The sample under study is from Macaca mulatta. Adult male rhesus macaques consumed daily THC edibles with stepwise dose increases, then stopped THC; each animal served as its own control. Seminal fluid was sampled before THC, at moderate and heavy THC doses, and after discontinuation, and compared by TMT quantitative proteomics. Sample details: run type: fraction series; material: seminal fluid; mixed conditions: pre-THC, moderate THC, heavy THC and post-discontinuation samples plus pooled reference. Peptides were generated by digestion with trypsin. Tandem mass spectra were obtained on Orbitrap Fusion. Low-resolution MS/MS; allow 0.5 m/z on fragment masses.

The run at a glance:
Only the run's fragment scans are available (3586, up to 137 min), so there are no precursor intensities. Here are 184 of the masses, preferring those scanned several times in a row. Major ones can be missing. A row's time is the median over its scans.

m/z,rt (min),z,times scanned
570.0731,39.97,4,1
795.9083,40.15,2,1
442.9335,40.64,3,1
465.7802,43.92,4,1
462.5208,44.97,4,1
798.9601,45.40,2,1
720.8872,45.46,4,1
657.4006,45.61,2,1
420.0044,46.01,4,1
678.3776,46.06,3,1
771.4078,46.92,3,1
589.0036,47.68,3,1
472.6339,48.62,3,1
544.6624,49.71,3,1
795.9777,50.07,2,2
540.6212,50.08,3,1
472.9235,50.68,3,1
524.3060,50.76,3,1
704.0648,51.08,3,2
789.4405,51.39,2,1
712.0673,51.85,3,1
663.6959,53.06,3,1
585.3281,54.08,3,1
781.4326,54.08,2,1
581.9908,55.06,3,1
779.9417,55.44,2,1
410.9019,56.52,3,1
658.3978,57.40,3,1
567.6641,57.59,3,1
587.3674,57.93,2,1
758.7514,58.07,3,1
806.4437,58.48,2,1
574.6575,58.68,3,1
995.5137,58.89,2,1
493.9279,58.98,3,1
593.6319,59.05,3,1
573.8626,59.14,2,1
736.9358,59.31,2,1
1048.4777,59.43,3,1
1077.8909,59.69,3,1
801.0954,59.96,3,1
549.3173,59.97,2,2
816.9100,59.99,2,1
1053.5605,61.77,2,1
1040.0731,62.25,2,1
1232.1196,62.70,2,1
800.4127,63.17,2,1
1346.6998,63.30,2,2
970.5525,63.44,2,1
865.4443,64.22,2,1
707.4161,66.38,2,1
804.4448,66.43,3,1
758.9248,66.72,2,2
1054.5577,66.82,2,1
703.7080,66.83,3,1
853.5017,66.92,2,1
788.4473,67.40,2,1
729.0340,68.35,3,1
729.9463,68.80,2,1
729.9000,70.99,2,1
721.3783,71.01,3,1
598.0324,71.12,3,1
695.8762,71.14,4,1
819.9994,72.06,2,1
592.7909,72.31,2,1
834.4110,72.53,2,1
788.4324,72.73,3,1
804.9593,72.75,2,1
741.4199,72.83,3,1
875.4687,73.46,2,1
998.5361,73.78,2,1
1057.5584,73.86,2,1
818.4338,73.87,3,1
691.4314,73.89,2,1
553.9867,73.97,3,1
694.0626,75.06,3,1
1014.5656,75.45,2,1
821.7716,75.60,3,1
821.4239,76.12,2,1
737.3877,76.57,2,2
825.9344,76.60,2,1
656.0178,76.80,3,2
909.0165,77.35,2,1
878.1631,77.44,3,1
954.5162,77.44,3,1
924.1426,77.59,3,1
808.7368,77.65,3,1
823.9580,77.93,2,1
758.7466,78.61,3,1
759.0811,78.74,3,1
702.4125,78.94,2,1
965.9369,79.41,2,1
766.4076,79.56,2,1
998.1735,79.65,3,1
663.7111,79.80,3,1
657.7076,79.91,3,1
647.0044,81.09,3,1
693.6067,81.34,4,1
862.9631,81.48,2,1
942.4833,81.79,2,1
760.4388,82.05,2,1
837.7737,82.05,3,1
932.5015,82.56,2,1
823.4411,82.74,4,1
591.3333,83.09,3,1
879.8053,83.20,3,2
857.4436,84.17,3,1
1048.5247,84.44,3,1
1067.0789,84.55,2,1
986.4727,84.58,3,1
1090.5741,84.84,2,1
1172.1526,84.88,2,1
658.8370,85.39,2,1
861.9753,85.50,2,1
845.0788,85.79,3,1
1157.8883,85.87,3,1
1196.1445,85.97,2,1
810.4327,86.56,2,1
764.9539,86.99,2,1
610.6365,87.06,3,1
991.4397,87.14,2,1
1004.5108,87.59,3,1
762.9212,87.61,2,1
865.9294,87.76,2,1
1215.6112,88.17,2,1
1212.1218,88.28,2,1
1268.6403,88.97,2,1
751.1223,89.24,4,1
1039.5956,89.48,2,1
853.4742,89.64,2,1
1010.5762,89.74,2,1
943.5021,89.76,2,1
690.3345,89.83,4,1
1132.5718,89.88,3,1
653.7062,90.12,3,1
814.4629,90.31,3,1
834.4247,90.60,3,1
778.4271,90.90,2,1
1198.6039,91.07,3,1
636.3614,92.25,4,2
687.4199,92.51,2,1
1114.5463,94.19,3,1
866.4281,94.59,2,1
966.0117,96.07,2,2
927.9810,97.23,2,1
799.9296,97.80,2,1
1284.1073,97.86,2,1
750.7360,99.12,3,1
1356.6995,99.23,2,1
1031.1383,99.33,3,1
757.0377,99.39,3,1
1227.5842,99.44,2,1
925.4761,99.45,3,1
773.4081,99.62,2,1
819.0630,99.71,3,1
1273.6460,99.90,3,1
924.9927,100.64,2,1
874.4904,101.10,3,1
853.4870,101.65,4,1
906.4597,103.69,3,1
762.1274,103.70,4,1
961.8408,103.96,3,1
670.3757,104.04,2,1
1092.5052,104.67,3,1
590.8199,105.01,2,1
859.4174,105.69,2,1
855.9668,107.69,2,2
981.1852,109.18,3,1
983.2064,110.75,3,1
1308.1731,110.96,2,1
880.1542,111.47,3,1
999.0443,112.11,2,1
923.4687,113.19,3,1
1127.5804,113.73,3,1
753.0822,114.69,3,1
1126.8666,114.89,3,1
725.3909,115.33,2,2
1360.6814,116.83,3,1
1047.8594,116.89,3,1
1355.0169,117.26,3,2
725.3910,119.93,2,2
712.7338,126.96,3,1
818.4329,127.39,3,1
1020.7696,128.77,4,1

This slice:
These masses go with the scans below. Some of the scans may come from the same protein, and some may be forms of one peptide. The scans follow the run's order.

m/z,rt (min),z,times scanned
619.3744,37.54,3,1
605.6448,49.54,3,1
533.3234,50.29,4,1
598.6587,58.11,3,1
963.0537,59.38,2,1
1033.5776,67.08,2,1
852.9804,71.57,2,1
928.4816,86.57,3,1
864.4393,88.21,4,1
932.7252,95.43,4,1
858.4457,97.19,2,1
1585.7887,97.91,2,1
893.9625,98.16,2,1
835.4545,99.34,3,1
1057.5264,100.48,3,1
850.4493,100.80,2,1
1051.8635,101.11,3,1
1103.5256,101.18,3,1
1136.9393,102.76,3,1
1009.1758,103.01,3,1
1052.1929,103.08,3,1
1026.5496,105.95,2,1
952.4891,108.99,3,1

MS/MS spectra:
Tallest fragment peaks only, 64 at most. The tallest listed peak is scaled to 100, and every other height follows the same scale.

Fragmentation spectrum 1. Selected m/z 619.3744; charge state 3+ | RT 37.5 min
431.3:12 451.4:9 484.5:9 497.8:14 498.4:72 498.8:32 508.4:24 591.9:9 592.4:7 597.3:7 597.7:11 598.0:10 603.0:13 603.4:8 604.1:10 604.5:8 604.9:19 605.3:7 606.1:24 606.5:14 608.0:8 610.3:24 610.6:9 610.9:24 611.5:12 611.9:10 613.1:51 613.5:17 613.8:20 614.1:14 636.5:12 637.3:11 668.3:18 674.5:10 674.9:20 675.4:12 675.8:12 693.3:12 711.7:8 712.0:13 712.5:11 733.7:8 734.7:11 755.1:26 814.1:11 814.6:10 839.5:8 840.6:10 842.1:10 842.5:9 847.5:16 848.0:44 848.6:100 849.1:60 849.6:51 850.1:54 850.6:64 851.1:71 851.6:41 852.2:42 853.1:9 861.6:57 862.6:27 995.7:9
Putative peptide: [+304.2071]-EK[+304.2071]EPQQGK[+304.2071] (0.90)
What each peak is: 451.4 = y1 | 508.4 = y2 | 636.5 = y3 | 861.6 = y5 | 431.3 = y5^2 | 712.0 = y7^2 | 995.7 = b3 | 498.4 = b3^2 | 610.9 = b5^2 | 674.9 = b6^2 | 848.6 = b2-H2O | 613.5 = precursor-H2O^3 | 862.6 = y5+i

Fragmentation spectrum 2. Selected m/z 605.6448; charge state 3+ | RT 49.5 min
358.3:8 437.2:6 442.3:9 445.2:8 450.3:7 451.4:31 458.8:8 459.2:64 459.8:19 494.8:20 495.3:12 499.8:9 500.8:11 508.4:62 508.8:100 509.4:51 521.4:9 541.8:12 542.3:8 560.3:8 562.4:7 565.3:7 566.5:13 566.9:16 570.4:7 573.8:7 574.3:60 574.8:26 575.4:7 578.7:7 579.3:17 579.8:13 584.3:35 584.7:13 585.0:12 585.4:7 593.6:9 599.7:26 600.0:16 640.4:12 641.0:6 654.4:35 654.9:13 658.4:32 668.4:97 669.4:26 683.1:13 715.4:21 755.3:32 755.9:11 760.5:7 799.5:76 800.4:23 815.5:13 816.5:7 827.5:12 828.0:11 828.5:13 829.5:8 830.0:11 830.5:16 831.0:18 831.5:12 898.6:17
Putative peptide: [+304.2071]-SEHGW[+15.9949]VMC[+57.0215]GK[+304.2071] (0.60) / [+304.2071]-SEHGWVM[+15.9949]C[+57.0215]GK[+304.2071] (0.40)
What each peak is, taking the likeliest candidate: 451.4 = y1 | 508.4 = y2 | 668.4 = y3 | 799.5 = y4 | 898.6 = y5 | 579.3 = y7^2 | 521.4 = b2 | 658.4 = b3 | 715.4 = b4 | 358.3 = b4^2 | 459.2 = b5^2 | 508.8 = b6^2 | 574.3 = b7^2 | 654.4 = b8^2 | 683.1 = b9^2 | 640.4 = b3-H2O | 565.3 = b7-H2O^2 | 599.7 = precursor-H2O^3 | 669.4 = y3+i | 800.4 = y4+i

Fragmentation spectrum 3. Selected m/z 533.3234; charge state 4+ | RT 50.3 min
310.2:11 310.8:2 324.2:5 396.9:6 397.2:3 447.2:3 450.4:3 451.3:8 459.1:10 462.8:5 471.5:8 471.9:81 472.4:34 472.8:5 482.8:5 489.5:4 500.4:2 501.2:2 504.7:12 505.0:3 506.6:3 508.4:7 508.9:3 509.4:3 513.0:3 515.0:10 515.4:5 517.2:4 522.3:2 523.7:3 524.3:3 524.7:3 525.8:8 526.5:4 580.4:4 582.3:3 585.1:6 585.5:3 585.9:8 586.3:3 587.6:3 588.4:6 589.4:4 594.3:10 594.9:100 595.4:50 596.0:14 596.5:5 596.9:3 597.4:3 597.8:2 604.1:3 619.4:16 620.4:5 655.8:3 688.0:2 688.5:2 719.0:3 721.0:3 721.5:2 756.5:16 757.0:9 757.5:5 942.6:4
Putative peptide: [+304.2071]-GPEPAK[+304.2071]PPEPAK[+304.2071] (0.99)
What each peak is: 451.3 = y1 | 522.3 = y2 | 619.4 = y3 | 310.2 = y3^2 | 942.6 = y6 | 471.9 = y6^2 | 688.0 = y7^2 | 459.1 = y7^3 | 515.0 = y9^3 | 588.4 = b3 | 594.9 = b6^2 | 585.9 = b6-H2O^2 | 756.5 = b5 or b9^2 | 620.4 = y3+i

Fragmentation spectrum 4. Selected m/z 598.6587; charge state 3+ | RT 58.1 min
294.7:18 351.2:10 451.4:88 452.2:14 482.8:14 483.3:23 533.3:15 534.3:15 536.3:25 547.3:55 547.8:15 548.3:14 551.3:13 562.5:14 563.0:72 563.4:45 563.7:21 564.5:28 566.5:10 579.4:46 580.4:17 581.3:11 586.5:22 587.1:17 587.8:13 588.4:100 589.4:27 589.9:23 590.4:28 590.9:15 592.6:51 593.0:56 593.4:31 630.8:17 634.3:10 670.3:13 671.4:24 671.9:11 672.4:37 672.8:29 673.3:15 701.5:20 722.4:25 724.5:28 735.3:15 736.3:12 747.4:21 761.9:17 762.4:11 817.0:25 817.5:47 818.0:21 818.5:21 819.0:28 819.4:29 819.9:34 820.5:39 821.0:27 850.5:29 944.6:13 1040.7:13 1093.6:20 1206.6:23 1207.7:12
Putative peptide: unassigned

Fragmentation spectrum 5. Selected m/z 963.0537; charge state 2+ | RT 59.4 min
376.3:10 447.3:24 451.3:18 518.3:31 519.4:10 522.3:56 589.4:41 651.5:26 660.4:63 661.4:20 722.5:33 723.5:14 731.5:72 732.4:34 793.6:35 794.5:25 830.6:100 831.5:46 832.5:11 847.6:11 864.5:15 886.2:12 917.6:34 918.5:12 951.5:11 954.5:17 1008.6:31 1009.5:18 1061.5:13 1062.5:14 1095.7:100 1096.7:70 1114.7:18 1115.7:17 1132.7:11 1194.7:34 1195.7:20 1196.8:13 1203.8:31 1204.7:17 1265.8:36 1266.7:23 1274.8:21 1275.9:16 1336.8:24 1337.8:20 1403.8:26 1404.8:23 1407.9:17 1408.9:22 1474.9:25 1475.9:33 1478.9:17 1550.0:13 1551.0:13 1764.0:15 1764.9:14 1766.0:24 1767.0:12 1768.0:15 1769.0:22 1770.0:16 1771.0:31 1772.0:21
Putative peptide: [+304.2071]-AAAAAAVSGSAAAEAK[+304.2071] (0.99)
What each peak is: 451.3 = y1 | 522.3 = y2 | 651.5 = y3 | 722.5 = y4 | 793.6 = y5 | 864.5 = y6 | 951.5 = y7 | 1008.6 = y8 | 1095.7 = y9 | 1194.7 = y10 | 1265.8 = y11 | 1336.8 = y12 | 1407.9 = y13 | 1478.9 = y14 | 1550.0 = y15 | 376.3 = b1 | 447.3 = b2 | 518.3 = b3 | 589.4 = b4 | 660.4 = b5 | 731.5 = b6 | 830.6 = b7 | 917.6 = b8 | 1132.7 = b11 | 1203.8 = b12 | 1274.8 = b13 | 1403.8 = b14 | 1474.9 = b15 | 847.6 = y6-NH3 | 1114.7 = b11-H2O | 519.4 = b3+i | 661.4 = b5+i | 723.5 = y4+i | 732.4 = b6+i | 831.5 = b7+i | 918.5 = b8+i | 1009.5 = y8+i | 1096.7 = y9+i | 1195.7 = y10+i | 1204.7 = b12+i | 1266.7 = y11+i | 1275.9 = b13+i | 1337.8 = y12+i | 1404.8 = b14+i | 1551.0 = y15+i

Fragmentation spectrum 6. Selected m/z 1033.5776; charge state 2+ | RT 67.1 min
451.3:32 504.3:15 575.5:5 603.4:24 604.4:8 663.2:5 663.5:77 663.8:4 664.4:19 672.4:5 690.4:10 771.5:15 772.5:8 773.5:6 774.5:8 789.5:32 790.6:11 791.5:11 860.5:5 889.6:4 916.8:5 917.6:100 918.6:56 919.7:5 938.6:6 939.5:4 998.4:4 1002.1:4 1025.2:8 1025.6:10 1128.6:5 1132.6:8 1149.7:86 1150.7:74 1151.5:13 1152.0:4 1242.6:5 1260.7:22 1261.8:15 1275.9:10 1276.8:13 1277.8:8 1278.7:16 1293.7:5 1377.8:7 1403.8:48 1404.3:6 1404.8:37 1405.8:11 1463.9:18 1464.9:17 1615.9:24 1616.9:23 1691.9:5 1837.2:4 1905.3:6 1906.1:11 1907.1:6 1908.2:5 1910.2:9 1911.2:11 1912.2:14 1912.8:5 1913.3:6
Putative peptide: [+304.2071]-AQVSVQPNFQPDK[+304.2071] (0.99)
What each peak is: 451.3 = y1 | 663.5 = y3 | 791.5 = y4 | 938.6 = y5 | 1149.7 = y7 | 1463.9 = y10 | 504.3 = b2 | 603.4 = b3 | 690.4 = b4 | 789.5 = b5 | 917.6 = b6 | 1128.6 = b8 | 1275.9 = b9 | 1403.8 = b10 | 1615.9 = b12 | 774.5 = y4-NH3 | 1132.6 = y7-NH3 | 1260.7 = y8-NH3 | 672.4 = b4-H2O | 771.5 = b5-H2O | 889.6 = a6 | 604.4 = b3+i | 790.6 = b5+i | 918.6 = b6+i | 939.5 = y5+i | 1150.7 = y7+i | 1261.8 = y8-NH3+i | 1464.9 = y10+i | 1616.9 = b12+i

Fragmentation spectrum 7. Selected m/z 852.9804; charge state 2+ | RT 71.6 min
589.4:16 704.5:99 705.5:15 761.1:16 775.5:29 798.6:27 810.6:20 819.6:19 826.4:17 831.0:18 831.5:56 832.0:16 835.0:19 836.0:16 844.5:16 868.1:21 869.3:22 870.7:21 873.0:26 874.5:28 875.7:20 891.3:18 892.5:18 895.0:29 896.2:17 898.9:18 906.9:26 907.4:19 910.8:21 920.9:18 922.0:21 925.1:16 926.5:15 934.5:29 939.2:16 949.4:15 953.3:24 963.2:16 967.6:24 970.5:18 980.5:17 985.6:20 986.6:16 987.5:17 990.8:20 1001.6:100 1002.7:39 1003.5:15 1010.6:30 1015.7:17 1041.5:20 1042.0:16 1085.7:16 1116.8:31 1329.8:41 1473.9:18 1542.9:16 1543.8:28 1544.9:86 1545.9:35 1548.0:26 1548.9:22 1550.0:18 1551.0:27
Putative peptide: [+304.2071]-AGGVDAVQTVTGGLR (0.90)
What each peak is: 831.5 = y8 | 1001.6 = y10 | 1116.8 = y11 | 1329.8 = y14 | 589.4 = b4 | 704.5 = b5 | 775.5 = b6 | 874.5 = b7 | 985.6 = b8-NH3 | 1085.7 = b9-H2O | 705.5 = b5+i | 875.7 = b7+i | 986.6 = b8-NH3+i

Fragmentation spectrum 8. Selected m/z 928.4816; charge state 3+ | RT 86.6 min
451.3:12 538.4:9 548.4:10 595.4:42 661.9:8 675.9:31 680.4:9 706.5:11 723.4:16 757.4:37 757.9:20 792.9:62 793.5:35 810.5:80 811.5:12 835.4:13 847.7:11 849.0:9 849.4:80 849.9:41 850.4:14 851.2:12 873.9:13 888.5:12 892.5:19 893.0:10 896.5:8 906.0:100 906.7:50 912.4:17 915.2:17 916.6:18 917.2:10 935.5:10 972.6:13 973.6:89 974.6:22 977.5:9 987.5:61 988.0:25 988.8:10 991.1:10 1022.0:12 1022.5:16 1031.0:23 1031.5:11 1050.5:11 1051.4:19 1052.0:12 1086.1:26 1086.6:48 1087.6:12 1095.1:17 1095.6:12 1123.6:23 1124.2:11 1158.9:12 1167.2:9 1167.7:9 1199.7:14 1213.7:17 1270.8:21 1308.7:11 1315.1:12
Putative peptide: [+304.2071]-SVVETDYDHYALLYSQGSK[+304.2071] (0.99)
What each peak is: 451.3 = y1 | 538.4 = y2 | 595.4 = y3 | 723.4 = y4 | 810.5 = y5 | 973.6 = y6 | 1086.6 = y7 | 1199.7 = y8 | 1270.8 = y9 | 935.5 = b6 | 1213.7 = b8 | 675.9 = b9^2 | 757.4 = b10^2 | 792.9 = b11^2 | 849.4 = b12^2 | 906.0 = b13^2 | 987.5 = b14^2 | 1031.0 = b15^2 | 1095.1 = b16^2 | 1123.6 = b17^2 | 1167.2 = b18^2 | 706.5 = y4-NH3 | 1022.0 = b15-H2O^2 | 1086.1 = b16-H2O^2 | 811.5 = y5+i | 974.6 = y6+i | 1087.6 = y7+i

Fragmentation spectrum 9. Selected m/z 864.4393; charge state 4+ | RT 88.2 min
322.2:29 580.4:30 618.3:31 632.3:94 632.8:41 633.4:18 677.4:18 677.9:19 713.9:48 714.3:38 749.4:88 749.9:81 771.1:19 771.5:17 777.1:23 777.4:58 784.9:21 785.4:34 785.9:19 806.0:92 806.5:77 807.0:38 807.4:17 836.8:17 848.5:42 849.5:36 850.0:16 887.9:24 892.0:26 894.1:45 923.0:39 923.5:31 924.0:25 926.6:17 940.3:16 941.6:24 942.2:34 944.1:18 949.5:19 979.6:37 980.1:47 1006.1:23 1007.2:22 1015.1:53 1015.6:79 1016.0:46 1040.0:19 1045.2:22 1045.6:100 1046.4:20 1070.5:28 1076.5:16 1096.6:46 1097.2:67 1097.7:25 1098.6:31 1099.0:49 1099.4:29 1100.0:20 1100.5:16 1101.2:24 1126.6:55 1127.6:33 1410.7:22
Putative peptide: [+304.2071]-VVETDYDHYALLYSQGSK[+304.2071]GPGEDFR (0.99)
What each peak is: 322.2 = y2 | 777.4 = y7 | 784.9 = y12^2 | 923.0 = y14^2 | 979.6 = y15^2 | 1015.1 = y16^2 | 1096.6 = y17^2 | 942.2 = y22^3 | 848.5 = b5 | 1126.6 = b7 | 713.9 = b9^2 | 749.4 = b10^2 | 806.0 = b11^2 | 944.1 = b13^2 | 1045.6 = b23^3 | 1006.1 = y16-H2O^2 | 632.3 = b3 or b8^2 | 677.4 = y16^3 or y10^2 | 1127.6 = b7+i

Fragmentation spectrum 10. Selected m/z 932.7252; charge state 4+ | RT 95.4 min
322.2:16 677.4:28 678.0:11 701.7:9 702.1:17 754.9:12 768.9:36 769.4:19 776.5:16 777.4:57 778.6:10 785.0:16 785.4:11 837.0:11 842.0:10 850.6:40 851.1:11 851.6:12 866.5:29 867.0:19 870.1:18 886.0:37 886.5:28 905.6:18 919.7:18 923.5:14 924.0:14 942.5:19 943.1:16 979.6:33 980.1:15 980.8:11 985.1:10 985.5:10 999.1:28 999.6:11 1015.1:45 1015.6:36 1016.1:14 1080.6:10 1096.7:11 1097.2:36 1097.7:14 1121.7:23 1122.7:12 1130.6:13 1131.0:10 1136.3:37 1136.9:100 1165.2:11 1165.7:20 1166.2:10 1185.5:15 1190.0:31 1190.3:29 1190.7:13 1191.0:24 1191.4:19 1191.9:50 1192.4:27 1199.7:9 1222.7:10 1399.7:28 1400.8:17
Against scan 9, this peptide measures about 273.14 Da heavier. Shared peaks include that scan's y2, y7, y12^2, y14^2, y15^2, y16^2 and y17^2. Shifted by that mass, divided by the ion's charge: scan 9's b5 to 1121.7 (b8 here), b7 to 1399.7 (b10 here), b9^2 to 850.6 (b12^2 here), b10^2 to 886.0 (b13^2 here), b11^2 to 942.5 (b14^2 here).
Putative peptide: [+304.2071]-SVSVVETDYDHYALLYSQGSK[+304.2071]GPGEDFR (0.99)
What each peak is: 322.2 = y2 | 777.4 = y7 | 785.0 = y12^2 | 866.5 = y13^2 | 923.5 = y14^2 | 979.6 = y15^2 | 1015.1 = y16^2 | 1096.7 = y17^2 | 1165.2 = y18^2 | 1222.7 = y19^2 | 870.1 = y20^3 | 776.5 = b5 | 905.6 = b6 | 1121.7 = b8 | 1399.7 = b10 | 768.9 = b11^2 | 850.6 = b12^2 | 886.0 = b13^2 | 942.5 = b14^2 | 999.1 = b15^2 | 1080.6 = b16^2 | 1136.3 = b26^3 | 1185.5 = b27^3 | 1122.7 = b8+i | 1400.8 = b10+i

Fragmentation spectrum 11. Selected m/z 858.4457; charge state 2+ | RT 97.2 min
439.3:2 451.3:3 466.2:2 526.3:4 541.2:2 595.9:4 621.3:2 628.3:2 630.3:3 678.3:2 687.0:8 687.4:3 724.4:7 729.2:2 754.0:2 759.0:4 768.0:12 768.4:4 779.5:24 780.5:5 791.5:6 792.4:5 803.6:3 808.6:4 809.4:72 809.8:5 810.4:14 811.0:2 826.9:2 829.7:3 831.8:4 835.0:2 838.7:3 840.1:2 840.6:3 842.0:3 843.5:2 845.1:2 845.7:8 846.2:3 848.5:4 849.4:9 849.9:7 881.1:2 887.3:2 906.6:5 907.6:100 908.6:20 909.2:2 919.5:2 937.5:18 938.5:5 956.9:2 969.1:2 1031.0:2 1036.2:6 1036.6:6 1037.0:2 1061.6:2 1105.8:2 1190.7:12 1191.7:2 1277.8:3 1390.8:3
Putative peptide: [+304.2071]-TM[+15.9949]LLQPGESLGSY (0.99)
What each peak is: 439.3 = y4 | 526.3 = y5 | 809.4 = y8 | 937.5 = y9 | 779.5 = b4 | 907.6 = b5 | 1061.6 = b7 | 1190.7 = b8 | 1277.8 = b9 | 1390.8 = b10 | 791.5 = y8-H2O | 919.5 = y9-H2O | 849.4 = precursor-H2O^2 | 780.5 = b4+i | 908.6 = b5+i | 938.5 = y9+i | 1191.7 = b8+i

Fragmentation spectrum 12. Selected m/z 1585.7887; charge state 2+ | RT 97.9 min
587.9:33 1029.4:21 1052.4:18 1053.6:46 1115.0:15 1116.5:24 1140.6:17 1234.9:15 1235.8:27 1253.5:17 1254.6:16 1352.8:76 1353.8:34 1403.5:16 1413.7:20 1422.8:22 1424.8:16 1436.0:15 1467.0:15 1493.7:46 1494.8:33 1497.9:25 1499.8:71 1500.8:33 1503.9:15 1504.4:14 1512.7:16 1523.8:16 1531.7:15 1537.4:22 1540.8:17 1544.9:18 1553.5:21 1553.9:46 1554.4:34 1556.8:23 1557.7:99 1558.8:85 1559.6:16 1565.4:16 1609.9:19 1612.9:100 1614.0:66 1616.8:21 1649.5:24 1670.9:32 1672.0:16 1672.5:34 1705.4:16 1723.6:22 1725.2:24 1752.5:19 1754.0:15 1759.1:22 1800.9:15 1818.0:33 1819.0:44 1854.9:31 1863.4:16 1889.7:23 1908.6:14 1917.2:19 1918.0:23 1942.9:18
Putative peptide: [+304.2071]-AQGFTEDSIVFLPQTDK[+304.2071]C[+57.0215]M[+15.9949]TEQ as its M+1 isotope (0.90)
What each peak is: 1116.5 = y6 | 1557.7 = y10 | 1670.9 = y11 | 1818.0 = y12 | 1053.6 = b7 | 1140.6 = b8 | 1352.8 = b10 | 1499.8 = b11 | 1612.9 = b12 | 1540.8 = y10-NH3 | 1800.9 = y12-NH3 | 1353.8 = b10+i | 1500.8 = b11+i | 1558.8 = y10+i | 1614.0 = b12+i | 1672.0 = y11+i | 1819.0 = y12+i

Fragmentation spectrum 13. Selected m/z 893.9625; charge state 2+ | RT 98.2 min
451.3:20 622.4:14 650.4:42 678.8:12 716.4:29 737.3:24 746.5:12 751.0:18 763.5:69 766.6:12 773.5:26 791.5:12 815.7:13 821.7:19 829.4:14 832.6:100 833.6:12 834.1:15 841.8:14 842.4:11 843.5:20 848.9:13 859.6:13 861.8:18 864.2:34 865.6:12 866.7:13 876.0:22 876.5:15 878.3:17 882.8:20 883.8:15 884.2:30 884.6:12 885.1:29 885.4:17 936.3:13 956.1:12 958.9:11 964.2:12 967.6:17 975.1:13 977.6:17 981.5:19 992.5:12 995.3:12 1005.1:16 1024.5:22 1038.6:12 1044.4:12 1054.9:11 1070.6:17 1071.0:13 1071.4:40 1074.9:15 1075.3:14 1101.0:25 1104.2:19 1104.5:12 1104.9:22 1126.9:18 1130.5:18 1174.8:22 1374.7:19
Putative peptide: [+304.2071]-TMLLQPGESLGSYS (0.45)
What each peak is: 1024.5 = y10 | 650.4 = b3 | 763.5 = b4 | 1174.8 = b8 | 1374.7 = b10 | 622.4 = a3

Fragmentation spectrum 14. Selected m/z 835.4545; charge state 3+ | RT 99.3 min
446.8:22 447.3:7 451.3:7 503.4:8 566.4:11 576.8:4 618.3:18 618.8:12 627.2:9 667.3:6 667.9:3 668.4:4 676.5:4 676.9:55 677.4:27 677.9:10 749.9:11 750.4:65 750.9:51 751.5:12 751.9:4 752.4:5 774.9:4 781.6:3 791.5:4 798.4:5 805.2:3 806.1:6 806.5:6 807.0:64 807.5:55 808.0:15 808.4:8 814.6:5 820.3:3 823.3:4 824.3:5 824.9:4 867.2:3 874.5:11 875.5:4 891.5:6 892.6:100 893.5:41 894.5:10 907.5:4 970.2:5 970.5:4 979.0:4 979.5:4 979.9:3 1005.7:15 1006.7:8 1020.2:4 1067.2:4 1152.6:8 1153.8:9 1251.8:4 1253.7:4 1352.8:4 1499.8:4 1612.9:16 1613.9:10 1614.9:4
Putative peptide: [+304.2071]-AQGFTEDSIVFLPQTDK[+304.2071] (0.90)
What each peak is: 451.3 = y1 | 566.4 = y2 | 667.3 = y3 | 892.6 = y5 | 446.8 = y5^2 | 1005.7 = y6 | 503.4 = y6^2 | 1152.6 = y7 | 576.8 = y7^2 | 1251.8 = y8 | 1253.7 = b9 | 627.2 = b9^2 | 1352.8 = b10 | 676.9 = b10^2 | 1499.8 = b11 | 750.4 = b11^2 | 1612.9 = b12 | 807.0 = b12^2 | 970.2 = b15^2 | 874.5 = y5-H2O | 791.5 = b5-H2O | 618.3 = b9-H2O^2 | 667.9 = b10-H2O^2 | 781.6 = a5 | 893.5 = y5+i | 1006.7 = y6+i | 1613.9 = b12+i

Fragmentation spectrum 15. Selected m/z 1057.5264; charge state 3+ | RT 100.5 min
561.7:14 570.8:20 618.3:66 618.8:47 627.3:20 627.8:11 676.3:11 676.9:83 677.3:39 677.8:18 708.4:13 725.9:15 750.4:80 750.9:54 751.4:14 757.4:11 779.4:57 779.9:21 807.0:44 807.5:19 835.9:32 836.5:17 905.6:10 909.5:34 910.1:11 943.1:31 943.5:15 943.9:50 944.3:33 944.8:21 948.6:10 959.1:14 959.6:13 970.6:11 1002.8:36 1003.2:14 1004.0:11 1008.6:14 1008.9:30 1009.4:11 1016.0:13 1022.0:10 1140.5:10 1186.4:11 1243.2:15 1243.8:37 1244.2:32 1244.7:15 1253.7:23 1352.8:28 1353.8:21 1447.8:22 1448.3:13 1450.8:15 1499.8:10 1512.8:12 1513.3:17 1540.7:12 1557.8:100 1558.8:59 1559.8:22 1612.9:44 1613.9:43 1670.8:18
Putative peptide: [+304.2071]-AQGFTEDSIVFLPQTDK[+304.2071]C[+57.0215]M[+15.9949]TEQ as its M+1 isotope (0.90)
What each peak is: 1557.8 = y10 | 779.4 = y10^2 | 1670.8 = y11 | 835.9 = y11^2 | 909.5 = y12^2 | 959.1 = y13^2 | 1016.0 = y14^2 | 708.4 = b4 | 1140.5 = b8 | 1253.7 = b9 | 1352.8 = b10 | 1499.8 = b11 | 750.4 = b11^2 | 1612.9 = b12 | 807.0 = b12^2 | 1243.8 = b17^2 | 1447.8 = b20^2 | 1540.7 = y10-NH3 | 1353.8 = b10+i | 1558.8 = y10+i | 1613.9 = b12+i

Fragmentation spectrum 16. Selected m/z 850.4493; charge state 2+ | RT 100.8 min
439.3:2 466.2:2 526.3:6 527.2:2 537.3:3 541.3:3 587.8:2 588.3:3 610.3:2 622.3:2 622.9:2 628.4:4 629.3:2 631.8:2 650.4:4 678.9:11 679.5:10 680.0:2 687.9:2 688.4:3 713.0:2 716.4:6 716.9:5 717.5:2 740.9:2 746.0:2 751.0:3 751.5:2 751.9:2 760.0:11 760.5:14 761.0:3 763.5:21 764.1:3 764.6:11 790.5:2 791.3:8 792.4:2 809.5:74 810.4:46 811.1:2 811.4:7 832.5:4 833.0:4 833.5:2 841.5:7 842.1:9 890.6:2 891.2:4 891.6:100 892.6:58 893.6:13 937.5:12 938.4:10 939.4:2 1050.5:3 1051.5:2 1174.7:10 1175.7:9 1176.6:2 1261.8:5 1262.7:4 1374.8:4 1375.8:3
Relative to scan 11, this peptide measures about 15.99 Da lighter. The peaks in common include scan 11's y4, y5, y8 and y9. Shifted by that mass: that scan's b4 to 763.5, b5 to 891.6, b8 to 1174.7, b9 to 1261.8, b10 to 1374.8.
Putative peptide: [+304.2071]-TMLLQPGESLGSY (0.99)
What each peak is: 439.3 = y4 | 526.3 = y5 | 809.5 = y8 | 937.5 = y9 | 1050.5 = y10 | 537.3 = b2 | 650.4 = b3 | 763.5 = b4 | 891.6 = b5 | 1174.7 = b8 | 1261.8 = b9 | 1374.8 = b10 | 791.3 = y8-H2O | 841.5 = precursor-H2O^2 | 527.2 = y5+i | 792.4 = y8-H2O+i | 810.4 = y8+i | 892.6 = b5+i | 1051.5 = y10+i | 1262.7 = b9+i | 1375.8 = b10+i

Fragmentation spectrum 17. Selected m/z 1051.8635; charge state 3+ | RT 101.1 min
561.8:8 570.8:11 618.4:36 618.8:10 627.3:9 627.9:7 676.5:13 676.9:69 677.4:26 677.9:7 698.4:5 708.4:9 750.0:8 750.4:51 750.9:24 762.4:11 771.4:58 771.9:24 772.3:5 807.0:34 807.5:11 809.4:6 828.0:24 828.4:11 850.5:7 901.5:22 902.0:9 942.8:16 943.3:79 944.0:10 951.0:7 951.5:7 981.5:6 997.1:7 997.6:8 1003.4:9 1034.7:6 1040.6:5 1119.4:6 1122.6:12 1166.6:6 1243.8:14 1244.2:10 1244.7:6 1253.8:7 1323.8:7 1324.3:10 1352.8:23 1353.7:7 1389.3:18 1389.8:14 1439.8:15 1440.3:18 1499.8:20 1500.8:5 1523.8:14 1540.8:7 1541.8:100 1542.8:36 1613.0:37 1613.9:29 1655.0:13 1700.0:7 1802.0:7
Against scan 14, the neutral mass is about 649.23 Da heavier. Recurring here: scan 14's b9, b10, b10^2, b11, b11^2, b12 and b12^2. Moved by the same mass, divided by the ion's charge: scan 14's y5 to 1541.8 (y10 here), y5^2 to 771.4 (y10^2 here), y6 to 1655.0 (y11 here), y6^2 to 828.0 (y11^2 here), y7 to 1802.0 (y12 here).
Putative peptide: [+304.2071]-AQGFTEDSIVFLPQTDK[+304.2071]C[+57.0215]MTEQ (0.99)
What each peak is: 1541.8 = y10 | 771.4 = y10^2 | 1655.0 = y11 | 828.0 = y11^2 | 1802.0 = y12 | 901.5 = y12^2 | 951.0 = y13^2 | 708.4 = b4 | 809.4 = b5 | 1253.8 = b9 | 1352.8 = b10 | 676.9 = b10^2 | 1499.8 = b11 | 750.4 = b11^2 | 1613.0 = b12 | 807.0 = b12^2 | 1243.8 = b17^2 | 1323.8 = b18^2 | 1389.3 = b19^2 | 1439.8 = b20^2 | 1523.8 = y10-H2O | 1122.6 = b8-H2O | 1353.7 = b10+i | 1500.8 = b11+i | 1542.8 = y10+i | 1613.9 = b12+i

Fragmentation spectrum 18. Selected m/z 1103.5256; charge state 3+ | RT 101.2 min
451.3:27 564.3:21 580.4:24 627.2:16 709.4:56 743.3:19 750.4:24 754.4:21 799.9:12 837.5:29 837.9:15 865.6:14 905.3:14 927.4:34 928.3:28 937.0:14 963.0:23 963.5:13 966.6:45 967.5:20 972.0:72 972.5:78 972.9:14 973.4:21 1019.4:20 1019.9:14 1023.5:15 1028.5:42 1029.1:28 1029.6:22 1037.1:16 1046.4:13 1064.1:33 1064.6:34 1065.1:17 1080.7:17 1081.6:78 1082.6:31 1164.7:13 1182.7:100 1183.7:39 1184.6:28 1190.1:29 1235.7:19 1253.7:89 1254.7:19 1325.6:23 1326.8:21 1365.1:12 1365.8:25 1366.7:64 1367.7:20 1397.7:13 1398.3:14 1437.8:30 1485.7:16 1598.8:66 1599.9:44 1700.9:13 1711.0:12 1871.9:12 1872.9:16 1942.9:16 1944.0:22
Putative peptide: [+304.2071]-C[+57.0215]VWDTGSSQC[+57.0215]ISWALATDEQEEK[+304.2071] (0.99)
What each peak is: 451.3 = y1 | 580.4 = y2 | 709.4 = y3 | 837.5 = y4 | 966.6 = y5 | 1081.6 = y6 | 1182.7 = y7 | 1253.7 = y8 | 1366.7 = y9 | 1437.8 = y10 | 1711.0 = y12 | 564.3 = b2 | 750.4 = b3 | 1023.5 = b6 | 1325.6 = b9 | 1485.7 = b10 | 1598.8 = b11 | 799.9 = b11^2 | 1871.9 = b13 | 1942.9 = b14 | 972.0 = b14^2 | 1028.5 = b15^2 | 1064.1 = b16^2 | 1365.1 = b21^2 | 1164.7 = y7-H2O | 1235.7 = y8-H2O | 927.4 = b13-H2O^2 | 963.0 = b14-H2O^2 | 967.5 = y5+i | 1082.6 = y6+i | 1183.7 = y7+i | 1254.7 = y8+i | 1326.8 = b9+i | 1367.7 = y9+i | 1599.9 = b11+i | 1872.9 = b13+i | 1944.0 = b14+i

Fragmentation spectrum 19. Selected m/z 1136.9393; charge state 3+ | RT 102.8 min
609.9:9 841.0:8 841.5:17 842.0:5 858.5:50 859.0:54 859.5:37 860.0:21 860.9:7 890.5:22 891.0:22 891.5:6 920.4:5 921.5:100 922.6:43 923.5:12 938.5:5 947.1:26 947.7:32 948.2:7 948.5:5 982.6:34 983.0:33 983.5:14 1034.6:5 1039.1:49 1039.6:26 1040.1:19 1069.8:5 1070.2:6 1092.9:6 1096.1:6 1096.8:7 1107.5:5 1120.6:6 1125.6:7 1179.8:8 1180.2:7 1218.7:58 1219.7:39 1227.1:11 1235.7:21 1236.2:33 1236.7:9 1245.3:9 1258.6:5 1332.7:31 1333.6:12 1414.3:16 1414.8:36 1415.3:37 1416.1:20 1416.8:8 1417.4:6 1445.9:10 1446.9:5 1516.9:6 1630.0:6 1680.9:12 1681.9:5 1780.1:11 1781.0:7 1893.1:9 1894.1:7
Putative peptide: no peptide assigned

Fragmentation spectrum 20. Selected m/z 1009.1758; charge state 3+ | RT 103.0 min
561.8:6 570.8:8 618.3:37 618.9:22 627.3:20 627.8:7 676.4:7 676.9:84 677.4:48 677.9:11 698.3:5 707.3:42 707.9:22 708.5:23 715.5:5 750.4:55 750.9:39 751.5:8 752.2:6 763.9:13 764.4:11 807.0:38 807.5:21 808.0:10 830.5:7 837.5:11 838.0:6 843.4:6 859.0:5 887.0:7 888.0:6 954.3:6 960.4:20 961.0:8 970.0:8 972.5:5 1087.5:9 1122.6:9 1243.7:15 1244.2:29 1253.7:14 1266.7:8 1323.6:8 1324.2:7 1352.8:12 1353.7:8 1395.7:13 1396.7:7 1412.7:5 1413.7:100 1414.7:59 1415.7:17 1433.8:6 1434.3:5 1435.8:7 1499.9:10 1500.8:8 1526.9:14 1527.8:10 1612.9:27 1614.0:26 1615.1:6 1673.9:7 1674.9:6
Against scan 17, the neutral mass is about 128.06 Da lighter. Recurring here: scan 17's b10, b10^2, b11, b11^2, b12, b12^2, b17^2 and b18^2. Shifted by that mass, divided by the ion's charge: that scan's y10 to 1413.7 (y9 here), y10^2 to 707.3 (y9^2 here), y11 to 1526.9 (y10 here), y11^2 to 763.9 (y10^2 here), y12 to 1673.9 (y11 here).
Putative peptide: [+304.2071]-AQGFTEDSIVFLPQTDK[+304.2071]C[+57.0215]MTE (0.99)
What each peak is: 972.5 = y5 | 1087.5 = y6 | 1413.7 = y9 | 707.3 = y9^2 | 1526.9 = y10 | 763.9 = y10^2 | 1673.9 = y11 | 837.5 = y11^2 | 887.0 = y12^2 | 1253.7 = b9 | 1352.8 = b10 | 676.9 = b10^2 | 1499.9 = b11 | 750.4 = b11^2 | 1612.9 = b12 | 807.0 = b12^2 | 970.0 = b15^2 | 1243.7 = b17^2 | 1323.6 = b18^2 | 1395.7 = y9-H2O | 1122.6 = b8-H2O | 1353.7 = b10+i | 1414.7 = y9+i | 1500.8 = b11+i | 1527.8 = y10+i | 1614.0 = b12+i | 1674.9 = y11+i

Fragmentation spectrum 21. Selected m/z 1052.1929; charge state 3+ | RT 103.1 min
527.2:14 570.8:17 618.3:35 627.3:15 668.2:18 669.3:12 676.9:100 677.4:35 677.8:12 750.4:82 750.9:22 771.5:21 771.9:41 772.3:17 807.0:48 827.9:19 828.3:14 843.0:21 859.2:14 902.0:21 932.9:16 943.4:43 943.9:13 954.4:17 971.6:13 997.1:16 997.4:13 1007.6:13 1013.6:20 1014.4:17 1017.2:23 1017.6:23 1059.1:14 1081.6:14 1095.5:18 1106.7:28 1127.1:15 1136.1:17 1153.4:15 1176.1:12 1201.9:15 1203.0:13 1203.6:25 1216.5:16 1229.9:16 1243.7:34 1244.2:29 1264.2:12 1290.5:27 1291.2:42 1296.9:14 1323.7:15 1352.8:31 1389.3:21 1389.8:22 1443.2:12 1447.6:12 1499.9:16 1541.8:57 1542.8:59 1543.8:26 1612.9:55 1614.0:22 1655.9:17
Relative to scan 17, the neutral mass is about 0.99 Da heavier. The peaks in common include that scan's b11^2, b12, b12^2, b17^2, b18^2, b19^2, y10^2 and y11^2.
Putative peptide: [+304.2071]-AQGFTEDSIVFLPQTDK[+304.2071]C[+57.0215]MTEQ[+0.9840] (0.75) / [+304.2071]-AQGFTEDSIVFLPQTDK[+304.2071]C[+57.0215]MTEQ as its M+1 isotope (0.10)
What each peak is, taking the likeliest candidate: 1216.5 = y7 | 1542.8 = y10 | 771.9 = y10^2 | 1655.9 = y11 | 828.3 = y11^2 | 902.0 = y12^2 | 1352.8 = b10 | 676.9 = b10^2 | 1499.9 = b11 | 750.4 = b11^2 | 1612.9 = b12 | 807.0 = b12^2 | 1243.7 = b17^2 | 1323.7 = b18^2 | 1389.3 = b19^2 | 1543.8 = y10+i | 1614.0 = b12+i

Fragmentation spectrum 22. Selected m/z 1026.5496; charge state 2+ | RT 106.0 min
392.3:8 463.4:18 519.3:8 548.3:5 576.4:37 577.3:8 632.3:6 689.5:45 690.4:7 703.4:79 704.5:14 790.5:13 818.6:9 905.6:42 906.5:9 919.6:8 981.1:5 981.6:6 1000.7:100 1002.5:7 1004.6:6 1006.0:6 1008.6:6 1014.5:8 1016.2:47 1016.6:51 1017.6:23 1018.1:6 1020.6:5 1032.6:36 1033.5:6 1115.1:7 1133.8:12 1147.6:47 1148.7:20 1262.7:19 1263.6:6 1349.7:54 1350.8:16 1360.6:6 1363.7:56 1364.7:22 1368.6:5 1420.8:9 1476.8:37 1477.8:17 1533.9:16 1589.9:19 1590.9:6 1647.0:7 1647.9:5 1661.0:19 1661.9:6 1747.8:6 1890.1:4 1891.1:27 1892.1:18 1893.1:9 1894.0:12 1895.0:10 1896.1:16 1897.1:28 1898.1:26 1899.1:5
Putative peptide: [+304.2071]-SALITDDLTDAIIC[+57.0215]AR (0.99)
What each peak is: 519.3 = y4 | 632.3 = y5 | 703.4 = y6 | 818.6 = y7 | 919.6 = y8 | 1032.6 = y9 | 1147.6 = y10 | 1262.7 = y11 | 1363.7 = y12 | 1476.8 = y13 | 1589.9 = y14 | 1661.0 = y15 | 392.3 = b1 | 463.4 = b2 | 576.4 = b3 | 689.5 = b4 | 790.5 = b5 | 905.6 = b6 | 1020.6 = b7 | 1133.8 = b8 | 1349.7 = b10 | 1420.8 = b11 | 1533.9 = b12 | 1647.0 = b13 | 1014.5 = y9-H2O | 1002.5 = b7-H2O | 548.3 = a3 | 577.3 = b3+i | 690.4 = b4+i | 704.5 = y6+i | 906.5 = b6+i | 1033.5 = y9+i | 1148.7 = y10+i | 1263.6 = y11+i | 1350.8 = b10+i | 1364.7 = y12+i | 1477.8 = y13+i | 1590.9 = y14+i | 1647.9 = b13+i | 1661.9 = y15+i

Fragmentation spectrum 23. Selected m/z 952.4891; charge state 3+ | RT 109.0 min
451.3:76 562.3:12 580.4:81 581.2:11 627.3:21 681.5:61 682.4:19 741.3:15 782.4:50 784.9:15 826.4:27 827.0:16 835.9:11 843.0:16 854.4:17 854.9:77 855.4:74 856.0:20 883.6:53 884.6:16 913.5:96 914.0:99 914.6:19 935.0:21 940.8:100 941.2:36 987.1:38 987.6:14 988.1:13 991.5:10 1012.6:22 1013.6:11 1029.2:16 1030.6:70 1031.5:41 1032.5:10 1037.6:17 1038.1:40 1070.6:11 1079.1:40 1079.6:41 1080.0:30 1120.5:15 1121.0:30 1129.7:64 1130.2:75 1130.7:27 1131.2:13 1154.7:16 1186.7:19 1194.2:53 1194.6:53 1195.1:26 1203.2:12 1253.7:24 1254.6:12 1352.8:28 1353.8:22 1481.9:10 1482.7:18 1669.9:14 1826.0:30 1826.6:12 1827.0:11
Putative peptide: [+304.2071]-WGDAGAEYVVESTGVFTTTEK[+304.2071] (0.99)
What each peak is: 451.3 = y1 | 580.4 = y2 | 681.5 = y3 | 782.4 = y4 | 883.6 = y5 | 1030.6 = y6 | 1129.7 = y7 | 1186.7 = y8 | 991.5 = b7 | 1253.7 = b9 | 627.3 = b9^2 | 1352.8 = b10 | 1481.9 = b11 | 741.3 = b11^2 | 784.9 = b12^2 | 1669.9 = b13 | 835.9 = b13^2 | 1826.0 = b15 | 913.5 = b15^2 | 987.1 = b16^2 | 1037.6 = b17^2 | 1203.2 = b20^2 | 562.3 = y2-H2O | 1012.6 = y6-H2O | 826.4 = b13-H2O^2 | 854.9 = b14-H2O^2 | 1079.1 = b18-H2O^2 | 1194.2 = b20-H2O^2 | 1154.7 = y19^2 or b8 | 682.4 = y3+i | 884.6 = y5+i | 1031.5 = y6+i | 1254.6 = b9+i | 1353.8 = b10+i

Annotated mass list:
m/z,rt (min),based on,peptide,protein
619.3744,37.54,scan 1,[+304.2071]-EK[+304.2071]EPQQGK[+304.2071],CMTM2
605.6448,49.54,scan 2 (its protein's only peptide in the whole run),[+304.2071]-SEHGW[+15.9949]VMC[+57.0215]GK[+304.2071] (site uncertain),Uncharacterized protein (G7N566) (rests on one peptide)
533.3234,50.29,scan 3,[+304.2071]-GPEPAK[+304.2071]PPEPAK[+304.2071],CMTM2
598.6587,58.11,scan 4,unknown,-
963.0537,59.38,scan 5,[+304.2071]-AAAAAAVSGSAAAEAK[+304.2071],ATRN
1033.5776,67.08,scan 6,[+304.2071]-AQVSVQPNFQPDK[+304.2071],PTGDS
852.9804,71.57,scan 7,[+304.2071]-AGGVDAVQTVTGGLR,EHD4
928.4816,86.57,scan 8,[+304.2071]-SVVETDYDHYALLYSQGSK[+304.2071],PTGDS
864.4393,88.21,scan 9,[+304.2071]-VVETDYDHYALLYSQGSK[+304.2071]GPGEDFR,PTGDS
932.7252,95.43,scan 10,[+304.2071]-SVSVVETDYDHYALLYSQGSK[+304.2071]GPGEDFR,PTGDS
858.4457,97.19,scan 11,[+304.2071]-TM[+15.9949]LLQPGESLGSY,PTGDS
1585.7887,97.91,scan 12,[+304.2071]-AQGFTEDSIVFLPQTDK[+304.2071]C[+57.0215]M[+15.9949]TEQ as its M+1 isotope,PTGDS
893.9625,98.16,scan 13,[+304.2071]-TMLLQPGESLGSYS (only a guess),"PTGDS, if the peptide is right"
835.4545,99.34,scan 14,[+304.2071]-AQGFTEDSIVFLPQTDK[+304.2071],PTGDS
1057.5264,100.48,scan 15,[+304.2071]-AQGFTEDSIVFLPQTDK[+304.2071]C[+57.0215]M[+15.9949]TEQ as its M+1 isotope,PTGDS
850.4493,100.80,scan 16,[+304.2071]-TMLLQPGESLGSY,PTGDS
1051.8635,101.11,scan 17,[+304.2071]-AQGFTEDSIVFLPQTDK[+304.2071]C[+57.0215]MTEQ,PTGDS
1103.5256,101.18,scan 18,[+304.2071]-C[+57.0215]VWDTGSSQC[+57.0215]ISWALATDEQEEK[+304.2071],ATRN
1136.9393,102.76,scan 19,unknown,-
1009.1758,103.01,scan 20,[+304.2071]-AQGFTEDSIVFLPQTDK[+304.2071]C[+57.0215]MTE,PTGDS
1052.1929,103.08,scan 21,[+304.2071]-AQGFTEDSIVFLPQTDK[+304.2071]C[+57.0215]MTEQ[+0.9840] (uncertain),PTGDS
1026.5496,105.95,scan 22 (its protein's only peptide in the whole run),[+304.2071]-SALITDDLTDAIIC[+57.0215]AR,Glycosyl hydrolases family 22 (GH22) domain-containing protein (A0A1D5Q6U0) (rests on one peptide)
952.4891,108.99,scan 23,[+304.2071]-WGDAGAEYVVESTGVFTTTEK[+304.2071],GAPDH

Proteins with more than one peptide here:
- Scans 1 and 3: 2 peptides of CKLF like MARVEL transmembrane domain containing 2 (CMTM2, F6RFF0). These scans cover residues 204-223 of its 226 residues.
- Scans 5 and 18: 2 peptides of Attractin (ATRN, F6X837). These scans cover residues 85-100 and 667-689 of its 1430 residues.
- Scans 6, 8, 9, 10, 11, 12, 14, 15, 16, 17, 20 and 21: 8 peptides of Prostaglandin-H2 D-isomerase (PTGDS, F7EEW0). These scans cover residues 26-38, 93-105, 117-144 and 169-190 of its 190 residues. Scan 13 may belong here too.